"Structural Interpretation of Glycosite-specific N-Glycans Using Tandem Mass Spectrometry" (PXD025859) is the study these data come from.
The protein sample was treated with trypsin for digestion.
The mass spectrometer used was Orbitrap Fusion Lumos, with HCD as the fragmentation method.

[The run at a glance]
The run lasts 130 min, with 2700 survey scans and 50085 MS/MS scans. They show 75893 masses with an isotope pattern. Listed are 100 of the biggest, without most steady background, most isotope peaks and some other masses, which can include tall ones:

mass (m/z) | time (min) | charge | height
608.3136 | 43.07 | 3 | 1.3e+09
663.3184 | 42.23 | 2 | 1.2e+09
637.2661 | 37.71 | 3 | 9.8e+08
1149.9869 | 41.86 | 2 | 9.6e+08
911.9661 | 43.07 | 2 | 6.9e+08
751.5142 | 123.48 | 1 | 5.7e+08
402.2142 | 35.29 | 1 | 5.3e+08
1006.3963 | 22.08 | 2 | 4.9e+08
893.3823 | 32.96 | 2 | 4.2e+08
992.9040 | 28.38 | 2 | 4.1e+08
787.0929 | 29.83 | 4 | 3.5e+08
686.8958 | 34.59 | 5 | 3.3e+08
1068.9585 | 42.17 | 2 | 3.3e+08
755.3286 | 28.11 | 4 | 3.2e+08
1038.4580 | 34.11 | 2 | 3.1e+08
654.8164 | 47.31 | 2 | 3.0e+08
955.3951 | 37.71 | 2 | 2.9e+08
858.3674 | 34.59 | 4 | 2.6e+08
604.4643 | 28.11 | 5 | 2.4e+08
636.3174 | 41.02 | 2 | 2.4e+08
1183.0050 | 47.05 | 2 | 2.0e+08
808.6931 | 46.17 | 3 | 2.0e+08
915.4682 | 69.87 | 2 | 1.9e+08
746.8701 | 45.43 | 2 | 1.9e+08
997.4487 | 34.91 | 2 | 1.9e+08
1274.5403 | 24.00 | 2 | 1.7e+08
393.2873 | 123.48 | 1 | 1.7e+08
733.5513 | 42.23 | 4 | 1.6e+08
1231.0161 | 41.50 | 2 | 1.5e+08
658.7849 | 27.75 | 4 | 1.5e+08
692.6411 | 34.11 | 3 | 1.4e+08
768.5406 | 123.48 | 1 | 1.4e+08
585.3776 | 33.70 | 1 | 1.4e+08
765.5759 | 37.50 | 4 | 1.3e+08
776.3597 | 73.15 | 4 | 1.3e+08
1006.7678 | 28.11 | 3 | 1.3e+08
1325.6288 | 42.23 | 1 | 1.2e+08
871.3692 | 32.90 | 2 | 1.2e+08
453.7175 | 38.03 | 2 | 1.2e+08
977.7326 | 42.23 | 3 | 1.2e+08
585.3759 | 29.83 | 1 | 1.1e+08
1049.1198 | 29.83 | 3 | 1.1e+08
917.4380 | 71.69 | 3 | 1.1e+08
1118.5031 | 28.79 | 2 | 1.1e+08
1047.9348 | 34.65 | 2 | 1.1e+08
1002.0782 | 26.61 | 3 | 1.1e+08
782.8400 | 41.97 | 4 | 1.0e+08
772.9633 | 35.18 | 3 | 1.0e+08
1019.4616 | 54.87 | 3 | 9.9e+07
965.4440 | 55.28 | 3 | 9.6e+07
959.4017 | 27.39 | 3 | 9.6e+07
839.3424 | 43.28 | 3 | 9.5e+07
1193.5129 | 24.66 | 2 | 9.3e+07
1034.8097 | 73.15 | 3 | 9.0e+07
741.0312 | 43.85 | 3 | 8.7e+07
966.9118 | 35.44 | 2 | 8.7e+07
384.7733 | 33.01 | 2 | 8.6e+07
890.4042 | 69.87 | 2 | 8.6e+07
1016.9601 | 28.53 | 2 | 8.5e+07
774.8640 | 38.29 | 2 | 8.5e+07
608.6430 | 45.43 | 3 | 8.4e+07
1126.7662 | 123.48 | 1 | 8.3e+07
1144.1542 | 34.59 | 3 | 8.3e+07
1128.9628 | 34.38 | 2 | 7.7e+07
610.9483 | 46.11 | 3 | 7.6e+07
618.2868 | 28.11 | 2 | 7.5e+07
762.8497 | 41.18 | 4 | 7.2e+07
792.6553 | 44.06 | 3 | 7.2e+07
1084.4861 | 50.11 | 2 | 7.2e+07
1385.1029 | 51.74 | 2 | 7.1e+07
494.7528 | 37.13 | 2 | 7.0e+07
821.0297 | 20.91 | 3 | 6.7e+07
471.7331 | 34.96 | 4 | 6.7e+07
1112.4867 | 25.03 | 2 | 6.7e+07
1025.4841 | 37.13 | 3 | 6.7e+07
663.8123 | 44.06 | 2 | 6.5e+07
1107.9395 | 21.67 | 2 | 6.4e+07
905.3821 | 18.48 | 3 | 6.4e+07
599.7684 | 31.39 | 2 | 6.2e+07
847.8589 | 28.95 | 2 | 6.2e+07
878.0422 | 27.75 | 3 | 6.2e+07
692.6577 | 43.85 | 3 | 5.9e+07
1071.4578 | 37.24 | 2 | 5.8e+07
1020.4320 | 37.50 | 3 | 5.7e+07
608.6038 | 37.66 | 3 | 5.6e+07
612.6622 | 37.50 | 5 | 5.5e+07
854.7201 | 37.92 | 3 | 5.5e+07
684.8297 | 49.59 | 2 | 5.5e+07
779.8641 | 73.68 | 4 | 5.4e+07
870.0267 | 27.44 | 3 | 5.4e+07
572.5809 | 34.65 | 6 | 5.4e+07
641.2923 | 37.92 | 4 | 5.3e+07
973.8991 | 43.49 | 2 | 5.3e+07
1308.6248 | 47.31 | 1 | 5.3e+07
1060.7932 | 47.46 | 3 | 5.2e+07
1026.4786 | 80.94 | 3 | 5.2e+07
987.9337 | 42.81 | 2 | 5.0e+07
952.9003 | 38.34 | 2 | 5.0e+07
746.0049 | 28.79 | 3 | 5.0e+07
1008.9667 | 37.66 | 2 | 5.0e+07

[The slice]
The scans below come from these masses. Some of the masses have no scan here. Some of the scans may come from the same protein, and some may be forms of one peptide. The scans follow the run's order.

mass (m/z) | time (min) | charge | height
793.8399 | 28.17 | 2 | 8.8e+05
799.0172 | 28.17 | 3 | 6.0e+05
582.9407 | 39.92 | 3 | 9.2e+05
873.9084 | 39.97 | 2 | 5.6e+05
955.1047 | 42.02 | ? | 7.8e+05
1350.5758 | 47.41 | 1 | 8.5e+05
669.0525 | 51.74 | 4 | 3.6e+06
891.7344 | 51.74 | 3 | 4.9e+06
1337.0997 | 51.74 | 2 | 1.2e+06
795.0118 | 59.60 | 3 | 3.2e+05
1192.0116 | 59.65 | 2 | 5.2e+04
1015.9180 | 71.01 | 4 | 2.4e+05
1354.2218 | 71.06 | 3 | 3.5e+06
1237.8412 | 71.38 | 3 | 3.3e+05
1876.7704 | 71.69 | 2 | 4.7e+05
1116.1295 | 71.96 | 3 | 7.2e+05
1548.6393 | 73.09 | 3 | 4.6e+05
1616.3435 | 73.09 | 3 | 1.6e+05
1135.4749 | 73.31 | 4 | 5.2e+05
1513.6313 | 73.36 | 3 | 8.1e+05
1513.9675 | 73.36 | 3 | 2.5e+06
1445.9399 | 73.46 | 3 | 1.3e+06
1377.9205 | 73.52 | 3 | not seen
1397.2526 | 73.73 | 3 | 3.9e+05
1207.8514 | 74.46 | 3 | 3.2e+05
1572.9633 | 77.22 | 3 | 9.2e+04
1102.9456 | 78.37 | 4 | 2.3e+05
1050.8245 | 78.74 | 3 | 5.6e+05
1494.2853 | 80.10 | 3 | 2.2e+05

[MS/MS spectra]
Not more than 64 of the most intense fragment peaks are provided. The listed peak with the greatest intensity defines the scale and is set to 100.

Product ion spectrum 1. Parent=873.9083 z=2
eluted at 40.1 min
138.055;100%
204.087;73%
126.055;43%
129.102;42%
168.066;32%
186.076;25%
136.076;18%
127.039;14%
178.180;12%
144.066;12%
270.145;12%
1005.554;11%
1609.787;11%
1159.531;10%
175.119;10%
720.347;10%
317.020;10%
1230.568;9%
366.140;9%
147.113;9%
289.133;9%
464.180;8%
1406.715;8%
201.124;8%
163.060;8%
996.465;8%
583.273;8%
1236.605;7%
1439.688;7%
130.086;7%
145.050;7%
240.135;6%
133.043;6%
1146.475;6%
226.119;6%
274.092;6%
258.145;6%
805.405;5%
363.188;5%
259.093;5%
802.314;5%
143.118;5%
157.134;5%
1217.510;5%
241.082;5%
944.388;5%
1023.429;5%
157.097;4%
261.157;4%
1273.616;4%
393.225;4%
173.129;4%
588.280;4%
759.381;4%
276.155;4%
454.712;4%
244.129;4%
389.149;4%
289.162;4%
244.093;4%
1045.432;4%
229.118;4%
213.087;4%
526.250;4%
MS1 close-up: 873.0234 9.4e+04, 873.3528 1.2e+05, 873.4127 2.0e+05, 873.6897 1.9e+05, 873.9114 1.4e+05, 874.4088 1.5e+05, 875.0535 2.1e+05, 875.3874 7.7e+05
Labelled peaks:
147.113  y1
276.155  y2
363.188  y3
526.250  y4
583.273  y5
996.465  y9
1159.531  y10
1230.568  y11
229.118  b2
389.149  b3
588.280  b5
129.102  y1-H2O
130.086  y1-NH3
258.145  y2-H2O
201.124  a2
133.043  C(cam) immonium
136.076  Y immonium
First choice: VEC[Carbamidomethyl]KAYGENIGYSEK (confidence 0.99)
Protein: Sodium/potassium-transporting ATPase subunit beta-1 (Atp1b1, P14094)

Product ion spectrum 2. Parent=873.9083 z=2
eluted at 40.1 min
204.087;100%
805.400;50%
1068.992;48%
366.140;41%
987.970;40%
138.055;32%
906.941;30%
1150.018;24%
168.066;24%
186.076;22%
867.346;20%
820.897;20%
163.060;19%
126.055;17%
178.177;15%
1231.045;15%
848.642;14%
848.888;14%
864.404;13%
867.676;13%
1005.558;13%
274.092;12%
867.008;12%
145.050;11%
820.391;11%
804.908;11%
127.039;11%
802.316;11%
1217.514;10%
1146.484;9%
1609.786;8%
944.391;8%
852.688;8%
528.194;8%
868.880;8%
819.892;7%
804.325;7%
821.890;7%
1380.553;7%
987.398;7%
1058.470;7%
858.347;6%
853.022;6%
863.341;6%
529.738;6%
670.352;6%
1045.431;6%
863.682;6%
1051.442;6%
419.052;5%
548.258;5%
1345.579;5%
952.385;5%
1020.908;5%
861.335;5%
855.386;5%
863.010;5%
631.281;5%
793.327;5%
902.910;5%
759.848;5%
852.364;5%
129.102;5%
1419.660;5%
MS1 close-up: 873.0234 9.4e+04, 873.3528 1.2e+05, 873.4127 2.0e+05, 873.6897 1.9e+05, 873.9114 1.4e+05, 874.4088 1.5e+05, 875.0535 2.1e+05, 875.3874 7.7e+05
Labelled peaks:
759.848  y13++
1051.442  b9
129.102  y1-H2O
First choice: VEC[Carbamidomethyl]KAYGENIGYSEK (confidence 0.60)
Protein: Sodium/potassium-transporting ATPase subunit beta-1 (Atp1b1, P14094), if the peptide is right

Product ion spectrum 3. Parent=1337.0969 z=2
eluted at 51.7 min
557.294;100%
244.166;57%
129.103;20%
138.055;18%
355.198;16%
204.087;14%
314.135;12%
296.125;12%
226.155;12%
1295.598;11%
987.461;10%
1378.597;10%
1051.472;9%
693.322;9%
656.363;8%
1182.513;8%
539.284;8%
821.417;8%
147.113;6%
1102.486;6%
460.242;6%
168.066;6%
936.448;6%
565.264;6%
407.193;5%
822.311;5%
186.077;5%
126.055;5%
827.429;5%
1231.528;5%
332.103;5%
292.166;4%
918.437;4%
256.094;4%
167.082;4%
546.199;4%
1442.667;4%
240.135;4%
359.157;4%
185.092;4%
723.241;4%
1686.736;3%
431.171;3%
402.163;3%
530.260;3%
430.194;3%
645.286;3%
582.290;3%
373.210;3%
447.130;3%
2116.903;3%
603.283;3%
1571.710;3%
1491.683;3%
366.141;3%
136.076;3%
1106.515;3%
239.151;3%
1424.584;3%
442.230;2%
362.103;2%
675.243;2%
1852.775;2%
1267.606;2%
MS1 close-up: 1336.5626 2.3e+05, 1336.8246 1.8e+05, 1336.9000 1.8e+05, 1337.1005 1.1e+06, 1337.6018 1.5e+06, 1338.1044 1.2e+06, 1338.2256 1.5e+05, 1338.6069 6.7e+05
Labelled peaks:
147.113  y1
244.166  y2
373.210  y3
460.242  y4
557.294  y5
656.363  y6
827.429  y8
987.461  y9
1102.486  y10
1231.528  y11
1378.597  y12
1491.683  y13
1852.775  y16
292.166  b2
407.193  b3
565.264  b5
693.322  b6
821.417  b7
936.448  b8
1051.472  b9
1182.513  b10
1295.598  b11
1442.667  b12
1571.710  b13
1686.736  b14
2116.903  b18
129.103  y1-H2O
226.155  y2-H2O
355.198  y3-H2O
442.230  y4-H2O
539.284  y5-H2O
918.437  b8-H2O
1267.606  a11
167.082  PS-H2O internal
185.092  PS internal
296.125  PSE-H2O internal
314.135  PSE internal
332.103  C[Carbamidomethyl]GN internal
359.157  KDD internal
362.103  DDM internal
402.163  DSAQ internal
431.171  C[Carbamidomethyl]GNV internal
447.130  DC[Carbamidomethyl]GN internal
136.076  Y immonium
First choice: YKDSAQKDDMIFEDC[Carbamidomethyl]GNVPSEPK (confidence 0.99)
Protein: Sodium/potassium-transporting ATPase subunit beta-1 (Atp1b1, P14094)

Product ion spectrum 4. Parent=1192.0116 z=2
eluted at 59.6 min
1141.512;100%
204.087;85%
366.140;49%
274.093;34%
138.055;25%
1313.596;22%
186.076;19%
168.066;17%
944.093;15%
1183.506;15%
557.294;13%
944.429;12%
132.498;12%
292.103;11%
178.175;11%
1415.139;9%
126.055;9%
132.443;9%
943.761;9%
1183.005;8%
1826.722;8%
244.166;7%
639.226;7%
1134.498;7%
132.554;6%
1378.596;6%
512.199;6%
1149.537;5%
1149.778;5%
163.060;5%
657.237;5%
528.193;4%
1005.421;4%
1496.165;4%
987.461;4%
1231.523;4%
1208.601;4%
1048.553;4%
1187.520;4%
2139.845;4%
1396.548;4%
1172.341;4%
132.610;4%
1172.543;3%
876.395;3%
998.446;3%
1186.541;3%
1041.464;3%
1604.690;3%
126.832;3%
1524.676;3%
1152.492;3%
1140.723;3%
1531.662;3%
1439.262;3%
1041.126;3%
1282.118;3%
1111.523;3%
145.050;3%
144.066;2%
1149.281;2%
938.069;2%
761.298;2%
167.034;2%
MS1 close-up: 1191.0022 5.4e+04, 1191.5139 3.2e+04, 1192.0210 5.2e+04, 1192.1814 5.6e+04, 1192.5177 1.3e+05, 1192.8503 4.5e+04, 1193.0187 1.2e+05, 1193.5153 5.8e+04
Against scan 3, this peptide measures about 290.17 Da lighter. Shared peaks include scan 3's y2, y5, y9, y11 and y12. Shifted by that mass: scan 3's b9 to 761.298 (b7 here), b11 to 1005.421 (b9 here), b12 to 1152.492 (b10 here), b14 to 1396.548 (b12 here), b18 to 1826.722 (b16 here).
Labelled peaks:
244.166  y2
557.294  y5
987.461  y9
1231.523  y11
1378.596  y12
1134.498  y20++
761.298  b7
1005.421  b9
1152.492  b10
1396.548  b12
1826.722  b16
2139.845  b19
1604.690  y14-H2O
1183.005  precursor-H2O++
1183.506  precursor-NH3++
First choice: DSAQ[Deamidated]KDDMIFEDC[Carbamidomethyl]GNVPSEPK (confidence 0.75)
Protein: Sodium/potassium-transporting ATPase subunit beta-1 (Atp1b1, P14094), if the peptide is right

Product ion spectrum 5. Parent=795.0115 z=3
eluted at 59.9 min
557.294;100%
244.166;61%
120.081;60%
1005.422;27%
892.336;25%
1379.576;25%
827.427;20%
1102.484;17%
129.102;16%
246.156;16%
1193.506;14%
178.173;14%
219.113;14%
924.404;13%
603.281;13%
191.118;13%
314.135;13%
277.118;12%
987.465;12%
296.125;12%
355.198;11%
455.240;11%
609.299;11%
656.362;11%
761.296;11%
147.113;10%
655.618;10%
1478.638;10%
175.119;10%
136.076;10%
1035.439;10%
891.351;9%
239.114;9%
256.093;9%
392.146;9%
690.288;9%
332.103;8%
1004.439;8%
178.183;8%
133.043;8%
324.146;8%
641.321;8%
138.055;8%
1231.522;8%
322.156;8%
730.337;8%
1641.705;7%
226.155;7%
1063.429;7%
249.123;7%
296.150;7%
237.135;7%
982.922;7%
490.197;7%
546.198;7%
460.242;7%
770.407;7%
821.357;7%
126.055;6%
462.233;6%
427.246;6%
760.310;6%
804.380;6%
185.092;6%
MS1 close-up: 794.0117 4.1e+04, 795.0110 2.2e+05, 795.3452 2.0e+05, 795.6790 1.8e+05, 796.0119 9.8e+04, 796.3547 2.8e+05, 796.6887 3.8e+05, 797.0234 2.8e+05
Relative to scan 3, the neutral mass is about 290.17 Da lighter. Recurring here: scan 3's y2, y4, y5, y6, y8, y9, y10 and y11. Moved by the same mass: scan 3's b9 to 761.296 (b7 here), b10 to 892.336 (b8 here), b11 to 1005.422 (b9 here).
Labelled peaks:
147.113  y1
244.166  y2
460.242  y4
557.294  y5
656.362  y6
770.407  y7
827.427  y8
987.465  y9
1102.484  y10
1231.522  y11
761.296  b7
892.336  b8
1005.422  b9
129.102  y1-H2O
226.155  y2-H2O
355.198  y3-H2O
256.093  b3-H2O
185.092  PS internal
249.123  FE-CO internal
277.118  FE internal
296.125  PSE-H2O internal
314.135  PSE internal
332.103  C[Carbamidomethyl]GN internal
392.146  FED internal
490.197  KDDM internal
120.081  F immonium
133.043  C(cam) immonium
First choice: DSAQ[Deamidated]KDDMIFEDC[Carbamidomethyl]GNVPSEPK (confidence 0.80)
Protein: Sodium/potassium-transporting ATPase subunit beta-1 (Atp1b1, P14094), if the peptide is right

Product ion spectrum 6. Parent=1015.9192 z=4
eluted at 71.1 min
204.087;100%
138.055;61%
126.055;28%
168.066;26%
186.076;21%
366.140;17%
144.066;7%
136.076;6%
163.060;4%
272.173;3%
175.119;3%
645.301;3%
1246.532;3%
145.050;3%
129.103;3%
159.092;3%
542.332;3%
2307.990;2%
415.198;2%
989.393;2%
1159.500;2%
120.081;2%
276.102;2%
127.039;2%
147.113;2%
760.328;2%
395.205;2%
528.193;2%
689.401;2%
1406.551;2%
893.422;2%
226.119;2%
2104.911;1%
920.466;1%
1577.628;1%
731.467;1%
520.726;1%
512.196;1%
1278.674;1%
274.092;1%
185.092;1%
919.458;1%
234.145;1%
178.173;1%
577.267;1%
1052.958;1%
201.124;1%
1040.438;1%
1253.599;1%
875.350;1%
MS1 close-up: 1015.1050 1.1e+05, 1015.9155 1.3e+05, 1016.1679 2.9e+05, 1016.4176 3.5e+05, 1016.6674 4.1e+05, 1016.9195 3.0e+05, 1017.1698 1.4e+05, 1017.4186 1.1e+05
Labelled peaks:
175.119  y1
395.205  y3
645.301  y5
760.328  y6
875.350  y7
989.393  y8
1159.500  y10
1246.532  y11
1406.551  y12
1577.628  y14
415.198  b3
201.124  a2
138.055  oxonium HexNAc fragment
144.066  oxonium HexNAc fragment
168.066  oxonium HexNAc-2H2O
186.076  oxonium HexNAc-H2O
204.087  oxonium HexNAc
366.140  oxonium HexHexNAc
512.196  oxonium HexHexNAcFuc
528.193  oxonium Hex2HexNAc
1052.958  Y0++
2104.911  Y0
2307.990  Y1
136.076  Y immonium
159.092  W immonium
First choice: LDWLGNC[Carbamidomethyl]SGLNDDSYGYR carrying about 1956 Da of N-glycan of unsettled composition (confidence 0.90)
Protein: Sodium/potassium-transporting ATPase subunit beta-1 (Atp1b1, P14094)

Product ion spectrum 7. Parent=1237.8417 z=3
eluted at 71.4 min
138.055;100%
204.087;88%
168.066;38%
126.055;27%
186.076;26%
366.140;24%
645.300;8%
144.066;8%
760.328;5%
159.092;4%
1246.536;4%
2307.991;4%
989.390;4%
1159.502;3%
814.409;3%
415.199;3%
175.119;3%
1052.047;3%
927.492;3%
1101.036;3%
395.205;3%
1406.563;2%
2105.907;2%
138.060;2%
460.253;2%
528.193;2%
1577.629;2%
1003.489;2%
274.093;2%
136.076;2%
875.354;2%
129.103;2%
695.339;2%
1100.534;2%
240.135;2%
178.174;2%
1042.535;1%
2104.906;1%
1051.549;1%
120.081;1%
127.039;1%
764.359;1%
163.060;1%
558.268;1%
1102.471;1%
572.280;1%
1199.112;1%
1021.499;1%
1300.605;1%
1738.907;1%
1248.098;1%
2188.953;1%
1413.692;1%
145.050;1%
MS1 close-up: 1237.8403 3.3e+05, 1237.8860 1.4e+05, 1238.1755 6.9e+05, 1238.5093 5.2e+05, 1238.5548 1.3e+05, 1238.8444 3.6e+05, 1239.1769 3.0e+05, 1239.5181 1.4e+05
Labelled peaks:
175.119  y1
395.205  y3
558.268  y4
645.300  y5
760.328  y6
875.354  y7
989.390  y8
1102.471  y9
1159.502  y10
1246.536  y11
1406.563  y12
1577.629  y14
415.199  b3
138.055  oxonium HexNAc fragment
144.066  oxonium HexNAc fragment
168.066  oxonium HexNAc-2H2O
186.076  oxonium HexNAc-H2O
204.087  oxonium HexNAc
366.140  oxonium HexHexNAc
528.193  oxonium Hex2HexNAc
2104.906  Y0
2307.991  Y1
136.076  Y immonium
159.092  W immonium
2105.907  Y0 13C
First choice: LDWLGNC[Carbamidomethyl]SGLNDDSYGYR, glycosylated (about 1607 Da of glycan, composition uncertain) (confidence 0.90)
Protein: Sodium/potassium-transporting ATPase subunit beta-1 (Atp1b1, P14094)

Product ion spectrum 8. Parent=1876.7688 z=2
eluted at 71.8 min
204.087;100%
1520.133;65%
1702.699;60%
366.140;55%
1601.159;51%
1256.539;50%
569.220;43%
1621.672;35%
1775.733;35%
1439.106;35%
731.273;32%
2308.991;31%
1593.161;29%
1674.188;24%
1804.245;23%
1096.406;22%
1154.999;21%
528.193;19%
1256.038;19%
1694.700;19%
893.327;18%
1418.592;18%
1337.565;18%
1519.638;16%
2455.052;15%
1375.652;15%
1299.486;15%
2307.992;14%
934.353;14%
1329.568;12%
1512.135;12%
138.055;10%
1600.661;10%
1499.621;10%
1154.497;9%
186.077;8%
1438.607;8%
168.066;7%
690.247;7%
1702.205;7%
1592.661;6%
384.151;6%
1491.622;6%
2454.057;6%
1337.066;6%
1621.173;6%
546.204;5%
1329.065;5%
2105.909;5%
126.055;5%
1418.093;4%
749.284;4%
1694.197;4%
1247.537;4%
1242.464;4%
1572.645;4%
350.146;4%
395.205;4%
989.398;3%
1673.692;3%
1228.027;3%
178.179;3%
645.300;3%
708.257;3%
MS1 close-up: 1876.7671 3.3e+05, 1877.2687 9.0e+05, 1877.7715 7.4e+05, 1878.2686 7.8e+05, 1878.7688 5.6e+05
Labelled peaks: nothing assigned
First choice: not identified

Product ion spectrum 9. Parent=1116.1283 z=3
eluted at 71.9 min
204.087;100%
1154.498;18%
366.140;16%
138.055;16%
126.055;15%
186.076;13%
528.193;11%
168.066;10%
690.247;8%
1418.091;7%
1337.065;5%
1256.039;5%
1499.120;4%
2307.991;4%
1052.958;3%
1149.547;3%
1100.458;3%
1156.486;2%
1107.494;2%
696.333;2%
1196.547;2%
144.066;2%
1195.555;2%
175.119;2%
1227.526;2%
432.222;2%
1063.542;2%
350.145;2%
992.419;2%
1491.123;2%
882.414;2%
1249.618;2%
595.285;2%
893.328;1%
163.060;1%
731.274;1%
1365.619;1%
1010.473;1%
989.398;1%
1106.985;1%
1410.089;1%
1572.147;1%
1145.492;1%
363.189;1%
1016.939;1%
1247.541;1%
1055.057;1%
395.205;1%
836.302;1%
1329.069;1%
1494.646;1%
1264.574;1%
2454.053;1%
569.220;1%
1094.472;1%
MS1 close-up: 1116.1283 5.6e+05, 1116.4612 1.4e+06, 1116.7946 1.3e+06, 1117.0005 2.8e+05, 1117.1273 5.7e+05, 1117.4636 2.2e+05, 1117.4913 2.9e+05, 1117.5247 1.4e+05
Labelled peaks: nothing assigned
First choice: unidentified

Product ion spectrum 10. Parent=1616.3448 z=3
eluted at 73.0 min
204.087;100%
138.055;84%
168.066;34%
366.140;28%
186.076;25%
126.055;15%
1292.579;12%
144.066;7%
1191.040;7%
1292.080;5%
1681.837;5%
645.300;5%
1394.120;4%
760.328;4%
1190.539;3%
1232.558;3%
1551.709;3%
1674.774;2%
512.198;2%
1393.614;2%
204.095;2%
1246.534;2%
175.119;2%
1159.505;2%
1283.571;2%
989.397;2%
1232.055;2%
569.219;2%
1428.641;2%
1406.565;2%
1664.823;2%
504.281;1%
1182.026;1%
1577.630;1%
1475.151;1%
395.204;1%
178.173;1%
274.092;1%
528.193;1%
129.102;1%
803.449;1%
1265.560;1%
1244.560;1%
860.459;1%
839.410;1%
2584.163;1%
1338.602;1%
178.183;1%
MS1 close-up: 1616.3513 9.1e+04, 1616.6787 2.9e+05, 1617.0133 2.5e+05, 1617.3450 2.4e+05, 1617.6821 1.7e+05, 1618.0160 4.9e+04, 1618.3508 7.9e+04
Labelled peaks:
175.119  y1
395.204  y3
645.300  y5
760.328  y6
989.397  y8
1159.505  y10
1246.534  y11
1406.565  y12
1577.630  y14
504.281  b4
803.449  b6
860.459  b7
138.055  oxonium HexNAc fragment
144.066  oxonium HexNAc fragment
168.066  oxonium HexNAc-2H2O
186.076  oxonium HexNAc-H2O
204.087  oxonium HexNAc
366.140  oxonium HexHexNAc
512.198  oxonium HexHexNAcFuc
528.193  oxonium Hex2HexNAc
1190.539  Y0++
1292.080  Y1++
1393.614  Y2++
1191.040  Y0++ 13C
1292.579  Y1++ 13C
1394.120  Y2++ 13C
First choice: FKLDWLGNC[Carbamidomethyl]SGLNDDSYGYR carrying about 2467 Da of N-glycan of unsettled composition (confidence 0.90)
Protein: Sodium/potassium-transporting ATPase subunit beta-1 (Atp1b1, P14094)

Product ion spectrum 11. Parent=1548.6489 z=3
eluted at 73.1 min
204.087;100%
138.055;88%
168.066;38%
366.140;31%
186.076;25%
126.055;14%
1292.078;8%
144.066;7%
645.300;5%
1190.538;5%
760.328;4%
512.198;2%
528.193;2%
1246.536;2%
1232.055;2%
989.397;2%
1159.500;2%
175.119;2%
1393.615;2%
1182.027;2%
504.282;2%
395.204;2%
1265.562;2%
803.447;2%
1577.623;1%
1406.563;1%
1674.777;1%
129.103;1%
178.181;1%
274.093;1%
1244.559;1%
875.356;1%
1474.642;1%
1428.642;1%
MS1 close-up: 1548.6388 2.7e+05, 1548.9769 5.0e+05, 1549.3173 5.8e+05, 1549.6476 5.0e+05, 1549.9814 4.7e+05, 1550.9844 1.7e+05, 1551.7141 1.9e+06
Labelled peaks:
175.119  y1
395.204  y3
645.300  y5
760.328  y6
875.356  y7
989.397  y8
1159.500  y10
1246.536  y11
1406.563  y12
1577.623  y14
504.282  b4
803.447  b6
138.055  oxonium HexNAc fragment
144.066  oxonium HexNAc fragment
168.066  oxonium HexNAc-2H2O
186.076  oxonium HexNAc-H2O
204.087  oxonium HexNAc
366.140  oxonium HexHexNAc
512.198  oxonium HexHexNAcFuc
528.193  oxonium Hex2HexNAc
1190.538  Y0++
1292.078  Y1++
1393.615  Y2++
1474.642  Y3++
First choice: FKLDWLGNC[Carbamidomethyl]SGLNDDSYGYR, glycosylated (about 2264 Da of glycan, composition uncertain) (confidence 0.90)
Protein: Sodium/potassium-transporting ATPase subunit beta-1 (Atp1b1, P14094)

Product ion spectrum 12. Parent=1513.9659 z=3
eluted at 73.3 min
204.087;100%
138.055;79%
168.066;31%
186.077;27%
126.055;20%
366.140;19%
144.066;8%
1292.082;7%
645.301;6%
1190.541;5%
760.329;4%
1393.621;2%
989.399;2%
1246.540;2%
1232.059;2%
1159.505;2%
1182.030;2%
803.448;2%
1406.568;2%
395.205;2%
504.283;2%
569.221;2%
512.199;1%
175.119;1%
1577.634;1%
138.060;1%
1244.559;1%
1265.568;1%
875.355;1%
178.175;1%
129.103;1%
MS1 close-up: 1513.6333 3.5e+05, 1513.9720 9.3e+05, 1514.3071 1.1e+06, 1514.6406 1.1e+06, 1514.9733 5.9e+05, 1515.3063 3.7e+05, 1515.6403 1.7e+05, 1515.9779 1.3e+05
Labelled peaks:
175.119  y1
395.205  y3
645.301  y5
760.329  y6
875.355  y7
989.399  y8
1159.505  y10
1246.540  y11
1406.568  y12
1577.634  y14
504.283  b4
803.448  b6
138.055  oxonium HexNAc fragment
144.066  oxonium HexNAc fragment
168.066  oxonium HexNAc-2H2O
186.077  oxonium HexNAc-H2O
204.087  oxonium HexNAc
366.140  oxonium HexHexNAc
512.199  oxonium HexHexNAcFuc
1190.541  Y0++
1292.082  Y1++
1393.621  Y2++
First choice: FKLDWLGNC[Carbamidomethyl]SGLNDDSYGYR plus an N-glycan near 2159 Da; its composition is open, taking the precursor as the M+1 isotope peak (confidence 0.90)
Protein: Sodium/potassium-transporting ATPase subunit beta-1 (Atp1b1, P14094)

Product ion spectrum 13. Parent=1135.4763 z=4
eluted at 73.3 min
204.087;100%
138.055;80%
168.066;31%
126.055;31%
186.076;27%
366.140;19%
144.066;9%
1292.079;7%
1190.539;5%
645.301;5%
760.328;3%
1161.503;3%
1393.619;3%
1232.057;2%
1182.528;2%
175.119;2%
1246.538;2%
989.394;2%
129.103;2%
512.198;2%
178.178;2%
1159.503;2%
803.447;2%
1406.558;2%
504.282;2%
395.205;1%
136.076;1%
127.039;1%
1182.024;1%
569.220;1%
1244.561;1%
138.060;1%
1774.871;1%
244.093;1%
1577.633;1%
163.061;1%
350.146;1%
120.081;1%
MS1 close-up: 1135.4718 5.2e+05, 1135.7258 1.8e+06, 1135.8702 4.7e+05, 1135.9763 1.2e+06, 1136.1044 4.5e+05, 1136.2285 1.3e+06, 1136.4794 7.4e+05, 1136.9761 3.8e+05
Labelled peaks:
175.119  y1
395.205  y3
645.301  y5
760.328  y6
989.394  y8
1159.503  y10
1246.538  y11
1406.558  y12
1577.633  y14
504.282  b4
803.447  b6
138.055  oxonium HexNAc fragment
144.066  oxonium HexNAc fragment
168.066  oxonium HexNAc-2H2O
186.076  oxonium HexNAc-H2O
204.087  oxonium HexNAc
366.140  oxonium HexHexNAc
512.198  oxonium HexHexNAcFuc
1190.539  Y0++
1292.079  Y1++
1393.619  Y2++
120.081  F immonium
136.076  Y immonium
First choice: FKLDWLGNC[Carbamidomethyl]SGLNDDSYGYR with an N-glycan of about 2159 Da, composition not settled (confidence 0.90)
Protein: Sodium/potassium-transporting ATPase subunit beta-1 (Atp1b1, P14094)

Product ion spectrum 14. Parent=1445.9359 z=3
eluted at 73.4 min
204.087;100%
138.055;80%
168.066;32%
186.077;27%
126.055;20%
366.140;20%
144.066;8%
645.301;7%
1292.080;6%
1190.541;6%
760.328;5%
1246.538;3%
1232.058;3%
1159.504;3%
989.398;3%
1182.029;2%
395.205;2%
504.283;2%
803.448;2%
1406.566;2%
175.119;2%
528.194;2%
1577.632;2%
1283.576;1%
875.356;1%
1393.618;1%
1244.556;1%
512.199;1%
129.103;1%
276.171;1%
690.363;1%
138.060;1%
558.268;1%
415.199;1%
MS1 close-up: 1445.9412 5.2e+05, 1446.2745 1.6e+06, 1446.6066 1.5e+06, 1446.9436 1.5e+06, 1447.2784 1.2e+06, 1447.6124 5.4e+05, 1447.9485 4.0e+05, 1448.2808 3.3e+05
Labelled peaks:
175.119  y1
395.205  y3
558.268  y4
645.301  y5
760.328  y6
875.356  y7
989.398  y8
1159.504  y10
1246.538  y11
1406.566  y12
1577.632  y14
276.171  b2
504.283  b4
690.363  b5
803.448  b6
138.055  oxonium HexNAc fragment
144.066  oxonium HexNAc fragment
168.066  oxonium HexNAc-2H2O
186.077  oxonium HexNAc-H2O
204.087  oxonium HexNAc
366.140  oxonium HexHexNAc
512.199  oxonium HexHexNAcFuc
528.194  oxonium Hex2HexNAc
1190.541  Y0++
1292.080  Y1++
1393.618  Y2++
415.199  LDW internal
First choice: FKLDWLGNC[Carbamidomethyl]SGLNDDSYGYR plus an N-glycan near 1956 Da; its composition is open (confidence 0.90)
Protein: Sodium/potassium-transporting ATPase subunit beta-1 (Atp1b1, P14094)

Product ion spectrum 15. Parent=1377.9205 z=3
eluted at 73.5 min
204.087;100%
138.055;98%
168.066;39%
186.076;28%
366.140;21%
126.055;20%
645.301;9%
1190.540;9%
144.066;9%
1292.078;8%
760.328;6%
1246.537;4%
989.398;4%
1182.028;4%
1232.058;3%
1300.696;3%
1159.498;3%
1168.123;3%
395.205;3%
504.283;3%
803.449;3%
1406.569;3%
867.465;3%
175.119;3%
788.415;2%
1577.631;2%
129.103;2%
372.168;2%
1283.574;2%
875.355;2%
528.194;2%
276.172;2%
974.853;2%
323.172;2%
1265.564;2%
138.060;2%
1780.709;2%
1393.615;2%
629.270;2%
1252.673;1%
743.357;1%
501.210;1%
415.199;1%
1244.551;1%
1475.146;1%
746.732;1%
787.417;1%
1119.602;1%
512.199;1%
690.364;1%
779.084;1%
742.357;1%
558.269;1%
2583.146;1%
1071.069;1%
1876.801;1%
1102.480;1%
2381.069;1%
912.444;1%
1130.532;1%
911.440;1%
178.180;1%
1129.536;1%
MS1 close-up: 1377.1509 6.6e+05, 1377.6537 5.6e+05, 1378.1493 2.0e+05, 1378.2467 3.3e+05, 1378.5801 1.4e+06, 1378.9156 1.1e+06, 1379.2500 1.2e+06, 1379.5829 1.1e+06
Labelled peaks:
175.119  y1
395.205  y3
558.269  y4
645.301  y5
760.328  y6
875.355  y7
989.398  y8
1102.480  y9
1159.498  y10
1246.537  y11
1406.569  y12
1577.631  y14
1876.801  y16
276.172  b2
504.283  b4
690.364  b5
803.449  b6
138.055  oxonium HexNAc fragment
144.066  oxonium HexNAc fragment
168.066  oxonium HexNAc-2H2O
186.076  oxonium HexNAc-H2O
204.087  oxonium HexNAc
366.140  oxonium HexHexNAc
528.194  oxonium Hex2HexNAc
1190.540  Y0++
1292.078  Y1++
1393.615  Y2++
2583.146  Y1
415.199  LDW internal
First choice: FKLDWLGNC[Carbamidomethyl]SGLNDDSYGYR, glycosylated (about 1752 Da of glycan, composition uncertain) (confidence 0.90)
Protein: Sodium/potassium-transporting ATPase subunit beta-1 (Atp1b1, P14094)

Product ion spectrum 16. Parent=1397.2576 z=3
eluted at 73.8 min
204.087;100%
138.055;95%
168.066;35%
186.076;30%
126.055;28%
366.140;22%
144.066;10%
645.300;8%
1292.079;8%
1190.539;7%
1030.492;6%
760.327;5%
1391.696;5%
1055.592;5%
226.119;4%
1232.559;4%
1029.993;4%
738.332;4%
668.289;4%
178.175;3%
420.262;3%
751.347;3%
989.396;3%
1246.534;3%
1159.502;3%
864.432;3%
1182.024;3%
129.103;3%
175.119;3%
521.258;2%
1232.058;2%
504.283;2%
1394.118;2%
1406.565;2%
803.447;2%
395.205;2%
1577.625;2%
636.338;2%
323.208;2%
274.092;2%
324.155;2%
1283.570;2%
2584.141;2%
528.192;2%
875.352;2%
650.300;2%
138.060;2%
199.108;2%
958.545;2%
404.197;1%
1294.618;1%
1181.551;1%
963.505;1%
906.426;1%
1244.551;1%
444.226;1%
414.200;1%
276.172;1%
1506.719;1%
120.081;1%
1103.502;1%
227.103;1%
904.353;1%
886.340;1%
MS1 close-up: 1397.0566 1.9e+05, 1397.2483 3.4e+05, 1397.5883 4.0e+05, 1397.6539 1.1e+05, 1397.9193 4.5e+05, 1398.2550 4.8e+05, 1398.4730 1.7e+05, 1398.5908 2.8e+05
Labelled peaks:
175.119  y1
395.205  y3
645.300  y5
760.327  y6
875.352  y7
989.396  y8
1159.502  y10
1246.534  y11
1406.565  y12
1577.625  y14
276.172  b2
504.283  b4
803.447  b6
138.055  oxonium HexNAc fragment
144.066  oxonium HexNAc fragment
168.066  oxonium HexNAc-2H2O
186.076  oxonium HexNAc-H2O
204.087  oxonium HexNAc
366.140  oxonium HexHexNAc
528.192  oxonium Hex2HexNAc
1190.539  Y0++
1292.079  Y1++
120.081  F immonium
First choice: FKLDWLGNC[Carbamidomethyl]SGLNDDSYGYR carrying about 1810 Da of N-glycan of unsettled composition (confidence 0.90)
Protein: Sodium/potassium-transporting ATPase subunit beta-1 (Atp1b1, P14094)

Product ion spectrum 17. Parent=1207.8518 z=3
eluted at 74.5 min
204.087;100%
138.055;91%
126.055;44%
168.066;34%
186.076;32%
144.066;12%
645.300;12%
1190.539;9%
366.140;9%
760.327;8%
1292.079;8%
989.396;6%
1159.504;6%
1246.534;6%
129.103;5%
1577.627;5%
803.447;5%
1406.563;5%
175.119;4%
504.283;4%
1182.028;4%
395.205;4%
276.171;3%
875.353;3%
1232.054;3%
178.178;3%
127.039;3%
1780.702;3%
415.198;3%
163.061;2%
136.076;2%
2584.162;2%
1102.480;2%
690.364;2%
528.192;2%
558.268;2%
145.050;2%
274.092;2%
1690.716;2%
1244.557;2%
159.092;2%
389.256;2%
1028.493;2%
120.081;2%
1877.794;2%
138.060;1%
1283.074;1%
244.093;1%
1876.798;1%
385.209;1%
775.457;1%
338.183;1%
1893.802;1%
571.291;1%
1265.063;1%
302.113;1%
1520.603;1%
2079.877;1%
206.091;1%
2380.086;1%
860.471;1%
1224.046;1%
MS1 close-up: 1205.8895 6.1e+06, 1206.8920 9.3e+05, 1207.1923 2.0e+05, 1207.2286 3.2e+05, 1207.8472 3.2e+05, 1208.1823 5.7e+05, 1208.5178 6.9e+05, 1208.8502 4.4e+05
Labelled peaks:
175.119  y1
338.183  y2
395.205  y3
558.268  y4
645.300  y5
760.327  y6
875.353  y7
989.396  y8
1102.480  y9
1159.504  y10
1246.534  y11
1406.563  y12
1520.603  y13
1577.627  y14
1690.716  y15
1876.798  y16
276.171  b2
389.256  b3
504.283  b4
690.364  b5
803.447  b6
860.471  b7
775.457  a6
138.055  oxonium HexNAc fragment
144.066  oxonium HexNAc fragment
168.066  oxonium HexNAc-2H2O
186.076  oxonium HexNAc-H2O
204.087  oxonium HexNAc
366.140  oxonium HexHexNAc
528.192  oxonium Hex2HexNAc
1190.539  Y0++
1292.079  Y1++
2380.086  Y0
302.113  DW internal
415.198  LDW internal
120.081  F immonium
136.076  Y immonium
159.092  W immonium
1877.794  y16 13C
First choice: FKLDWLGNC[Carbamidomethyl]SGLNDDSYGYR carrying about 1241 Da of N-glycan of unsettled composition (confidence 0.90)
Protein: Sodium/potassium-transporting ATPase subunit beta-1 (Atp1b1, P14094)

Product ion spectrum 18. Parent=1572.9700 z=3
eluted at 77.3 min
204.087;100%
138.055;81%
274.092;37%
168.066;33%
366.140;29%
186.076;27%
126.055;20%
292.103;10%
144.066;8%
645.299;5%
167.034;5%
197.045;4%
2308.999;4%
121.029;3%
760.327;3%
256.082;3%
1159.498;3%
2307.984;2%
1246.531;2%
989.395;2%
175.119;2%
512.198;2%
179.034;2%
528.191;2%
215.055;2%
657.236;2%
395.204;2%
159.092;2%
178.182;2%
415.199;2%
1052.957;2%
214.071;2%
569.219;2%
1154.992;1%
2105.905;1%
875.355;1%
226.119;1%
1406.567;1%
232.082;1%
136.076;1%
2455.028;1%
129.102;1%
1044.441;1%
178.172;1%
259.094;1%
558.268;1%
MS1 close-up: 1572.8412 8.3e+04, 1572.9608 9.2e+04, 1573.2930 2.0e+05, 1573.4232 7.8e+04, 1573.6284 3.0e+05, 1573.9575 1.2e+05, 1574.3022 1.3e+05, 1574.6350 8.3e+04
Labelled peaks:
175.119  y1
395.204  y3
558.268  y4
645.299  y5
760.327  y6
875.355  y7
989.395  y8
1159.498  y10
1246.531  y11
1406.567  y12
415.199  b3
138.055  oxonium HexNAc fragment
144.066  oxonium HexNAc fragment
168.066  oxonium HexNAc-2H2O
186.076  oxonium HexNAc-H2O
204.087  oxonium HexNAc
274.092  oxonium NeuAc-H2O
292.103  oxonium NeuAc
366.140  oxonium HexHexNAc
512.198  oxonium HexHexNAcFuc
528.191  oxonium Hex2HexNAc
657.236  oxonium HexHexNAcNeuAc
1052.957  Y0++
2307.984  Y1
136.076  Y immonium
159.092  W immonium
2308.999  Y1 13C
First choice: LDWLGNC[Carbamidomethyl]SGLNDDSYGYR plus an N-glycan near 2612 Da; its composition is open (confidence 0.90)
Protein: Sodium/potassium-transporting ATPase subunit beta-1 (Atp1b1, P14094)

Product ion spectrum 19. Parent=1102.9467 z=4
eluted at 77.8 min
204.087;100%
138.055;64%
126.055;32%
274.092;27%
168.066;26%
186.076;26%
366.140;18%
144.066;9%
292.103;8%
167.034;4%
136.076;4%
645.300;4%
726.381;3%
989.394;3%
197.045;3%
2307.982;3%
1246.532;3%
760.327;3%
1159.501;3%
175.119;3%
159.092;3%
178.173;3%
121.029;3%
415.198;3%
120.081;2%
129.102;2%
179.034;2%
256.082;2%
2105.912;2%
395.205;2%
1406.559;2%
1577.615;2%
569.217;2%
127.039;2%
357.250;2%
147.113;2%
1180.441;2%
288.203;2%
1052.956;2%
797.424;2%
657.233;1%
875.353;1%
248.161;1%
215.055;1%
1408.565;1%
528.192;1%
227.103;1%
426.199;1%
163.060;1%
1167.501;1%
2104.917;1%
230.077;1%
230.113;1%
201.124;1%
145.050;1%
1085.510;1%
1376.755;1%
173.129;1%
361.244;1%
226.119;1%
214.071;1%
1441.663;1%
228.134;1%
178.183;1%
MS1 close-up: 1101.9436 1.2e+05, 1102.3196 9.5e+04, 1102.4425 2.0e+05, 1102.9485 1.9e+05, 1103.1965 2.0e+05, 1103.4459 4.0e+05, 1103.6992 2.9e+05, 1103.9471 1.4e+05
Labelled peaks:
175.119  y1
395.205  y3
645.300  y5
760.327  y6
875.353  y7
989.394  y8
1159.501  y10
1246.532  y11
1406.559  y12
1577.615  y14
415.198  b3
201.124  a2
138.055  oxonium HexNAc fragment
144.066  oxonium HexNAc fragment
168.066  oxonium HexNAc-2H2O
186.076  oxonium HexNAc-H2O
204.087  oxonium HexNAc
274.092  oxonium NeuAc-H2O
292.103  oxonium NeuAc
366.140  oxonium HexHexNAc
528.192  oxonium Hex2HexNAc
657.233  oxonium HexHexNAcNeuAc
1052.956  Y0++
2104.917  Y0
2307.982  Y1
228.134  LN internal
230.077  ND internal
136.076  Y immonium
159.092  W immonium
2105.912  Y0 13C
First choice: LDWLGNC[Carbamidomethyl]SGLNDDSYGYR, glycosylated (about 2304 Da of glycan, composition uncertain) (confidence 0.90)
Protein: Sodium/potassium-transporting ATPase subunit beta-1 (Atp1b1, P14094)

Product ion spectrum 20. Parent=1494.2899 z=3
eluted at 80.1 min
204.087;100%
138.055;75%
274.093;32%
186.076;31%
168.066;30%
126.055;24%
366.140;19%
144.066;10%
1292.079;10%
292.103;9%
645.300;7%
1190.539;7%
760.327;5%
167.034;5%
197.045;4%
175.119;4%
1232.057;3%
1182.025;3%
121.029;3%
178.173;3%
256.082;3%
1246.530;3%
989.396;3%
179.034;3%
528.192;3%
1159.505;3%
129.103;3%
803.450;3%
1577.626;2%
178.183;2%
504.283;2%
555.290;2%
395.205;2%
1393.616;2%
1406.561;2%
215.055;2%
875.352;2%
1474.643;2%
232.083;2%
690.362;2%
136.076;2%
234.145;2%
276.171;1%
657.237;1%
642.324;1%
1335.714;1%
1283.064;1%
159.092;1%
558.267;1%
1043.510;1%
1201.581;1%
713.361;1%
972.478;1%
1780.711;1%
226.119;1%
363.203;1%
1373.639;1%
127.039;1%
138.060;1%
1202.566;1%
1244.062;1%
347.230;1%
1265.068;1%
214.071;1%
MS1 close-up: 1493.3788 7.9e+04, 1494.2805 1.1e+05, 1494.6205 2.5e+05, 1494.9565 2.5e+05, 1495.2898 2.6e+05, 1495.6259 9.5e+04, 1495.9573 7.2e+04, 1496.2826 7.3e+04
Labelled peaks:
175.119  y1
395.205  y3
558.267  y4
645.300  y5
760.327  y6
875.352  y7
989.396  y8
1159.505  y10
1246.530  y11
1406.561  y12
1577.626  y14
276.171  b2
504.283  b4
690.362  b5
803.450  b6
138.055  oxonium HexNAc fragment
144.066  oxonium HexNAc fragment
168.066  oxonium HexNAc-2H2O
186.076  oxonium HexNAc-H2O
204.087  oxonium HexNAc
274.093  oxonium NeuAc-H2O
292.103  oxonium NeuAc
366.140  oxonium HexHexNAc
528.192  oxonium Hex2HexNAc
657.237  oxonium HexHexNAcNeuAc
1190.539  Y0++
1292.079  Y1++
1393.616  Y2++
1474.643  Y3++
136.076  Y immonium
159.092  W immonium
First choice: FKLDWLGNC[Carbamidomethyl]SGLNDDSYGYR, glycosylated (about 2101 Da of glycan, composition uncertain) (confidence 0.90)
Protein: Sodium/potassium-transporting ATPase subunit beta-1 (Atp1b1, P14094)

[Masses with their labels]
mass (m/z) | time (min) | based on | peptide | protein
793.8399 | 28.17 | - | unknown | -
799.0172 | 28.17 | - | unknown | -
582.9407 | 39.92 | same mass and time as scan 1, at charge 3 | VEC[Carbamidomethyl]KAYGENIGYSEK | Atp1b1
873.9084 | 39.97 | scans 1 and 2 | VEC[Carbamidomethyl]KAYGENIGYSEK | Atp1b1
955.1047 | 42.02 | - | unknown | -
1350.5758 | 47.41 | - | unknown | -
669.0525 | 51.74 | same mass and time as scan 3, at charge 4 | YKDSAQKDDMIFEDC[Carbamidomethyl]GNVPSEPK | Atp1b1
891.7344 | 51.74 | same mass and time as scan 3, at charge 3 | YKDSAQKDDMIFEDC[Carbamidomethyl]GNVPSEPK | Atp1b1
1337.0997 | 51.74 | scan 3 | YKDSAQKDDMIFEDC[Carbamidomethyl]GNVPSEPK | Atp1b1
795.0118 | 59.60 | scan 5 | DSAQ[Deamidated]KDDMIFEDC[Carbamidomethyl]GNVPSEPK (uncertain) | Atp1b1, if the peptide is right
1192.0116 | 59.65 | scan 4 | DSAQ[Deamidated]KDDMIFEDC[Carbamidomethyl]GNVPSEPK (uncertain) | Atp1b1, if the peptide is right
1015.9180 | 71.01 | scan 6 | LDWLGNC[Carbamidomethyl]SGLNDDSYGYR carrying about 1956 Da of N-glycan of unsettled composition | Atp1b1
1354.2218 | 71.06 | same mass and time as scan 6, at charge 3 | LDWLGNC[Carbamidomethyl]SGLNDDSYGYR carrying about 1956 Da of N-glycan of unsettled composition | Atp1b1
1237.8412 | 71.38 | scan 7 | LDWLGNC[Carbamidomethyl]SGLNDDSYGYR, glycosylated (about 1607 Da of glycan, composition uncertain) | Atp1b1
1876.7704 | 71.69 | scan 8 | unknown | -
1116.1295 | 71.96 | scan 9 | unknown | -
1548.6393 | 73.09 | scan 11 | FKLDWLGNC[Carbamidomethyl]SGLNDDSYGYR with an N-glycan of about 2264 Da, composition not settled | Atp1b1
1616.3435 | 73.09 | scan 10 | FKLDWLGNC[Carbamidomethyl]SGLNDDSYGYR plus an N-glycan near 2467 Da; its composition is open | Atp1b1
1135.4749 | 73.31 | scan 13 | FKLDWLGNC[Carbamidomethyl]SGLNDDSYGYR plus an N-glycan near 2159 Da; its composition is open | Atp1b1
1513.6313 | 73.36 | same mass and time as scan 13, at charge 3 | FKLDWLGNC[Carbamidomethyl]SGLNDDSYGYR carrying about 2159 Da of N-glycan of unsettled composition | Atp1b1
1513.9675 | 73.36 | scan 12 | FKLDWLGNC[Carbamidomethyl]SGLNDDSYGYR with an N-glycan of about 2159 Da, composition not settled, taking the precursor as the M+1 isotope peak | Atp1b1
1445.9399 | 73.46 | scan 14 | FKLDWLGNC[Carbamidomethyl]SGLNDDSYGYR with an N-glycan of about 1956 Da, composition not settled | Atp1b1
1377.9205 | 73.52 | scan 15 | FKLDWLGNC[Carbamidomethyl]SGLNDDSYGYR carrying about 1752 Da of N-glycan of unsettled composition | Atp1b1
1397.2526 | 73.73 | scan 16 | FKLDWLGNC[Carbamidomethyl]SGLNDDSYGYR, glycosylated (about 1810 Da of glycan, composition uncertain) | Atp1b1
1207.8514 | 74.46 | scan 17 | FKLDWLGNC[Carbamidomethyl]SGLNDDSYGYR with an N-glycan of about 1241 Da, composition not settled | Atp1b1
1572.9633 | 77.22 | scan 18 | LDWLGNC[Carbamidomethyl]SGLNDDSYGYR, glycosylated (about 2612 Da of glycan, composition uncertain) | Atp1b1
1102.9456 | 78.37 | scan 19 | LDWLGNC[Carbamidomethyl]SGLNDDSYGYR plus an N-glycan near 2304 Da; its composition is open | Atp1b1
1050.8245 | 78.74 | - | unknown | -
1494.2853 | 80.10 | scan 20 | FKLDWLGNC[Carbamidomethyl]SGLNDDSYGYR, glycosylated (about 2101 Da of glycan, composition uncertain) | Atp1b1

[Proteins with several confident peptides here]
- Scans 1, 3, 6, 7, 10, 11, 12, 13, 14, 15, 16, 17, 18, 19 and 20: 4 peptides of Sodium/potassium-transporting ATPase subunit beta-1 (Atp1b1, P14094). These scans cover residues 112-134, 151-170 and 275-289 of its 304 residues. Scans 2, 4 and 5 may belong here too.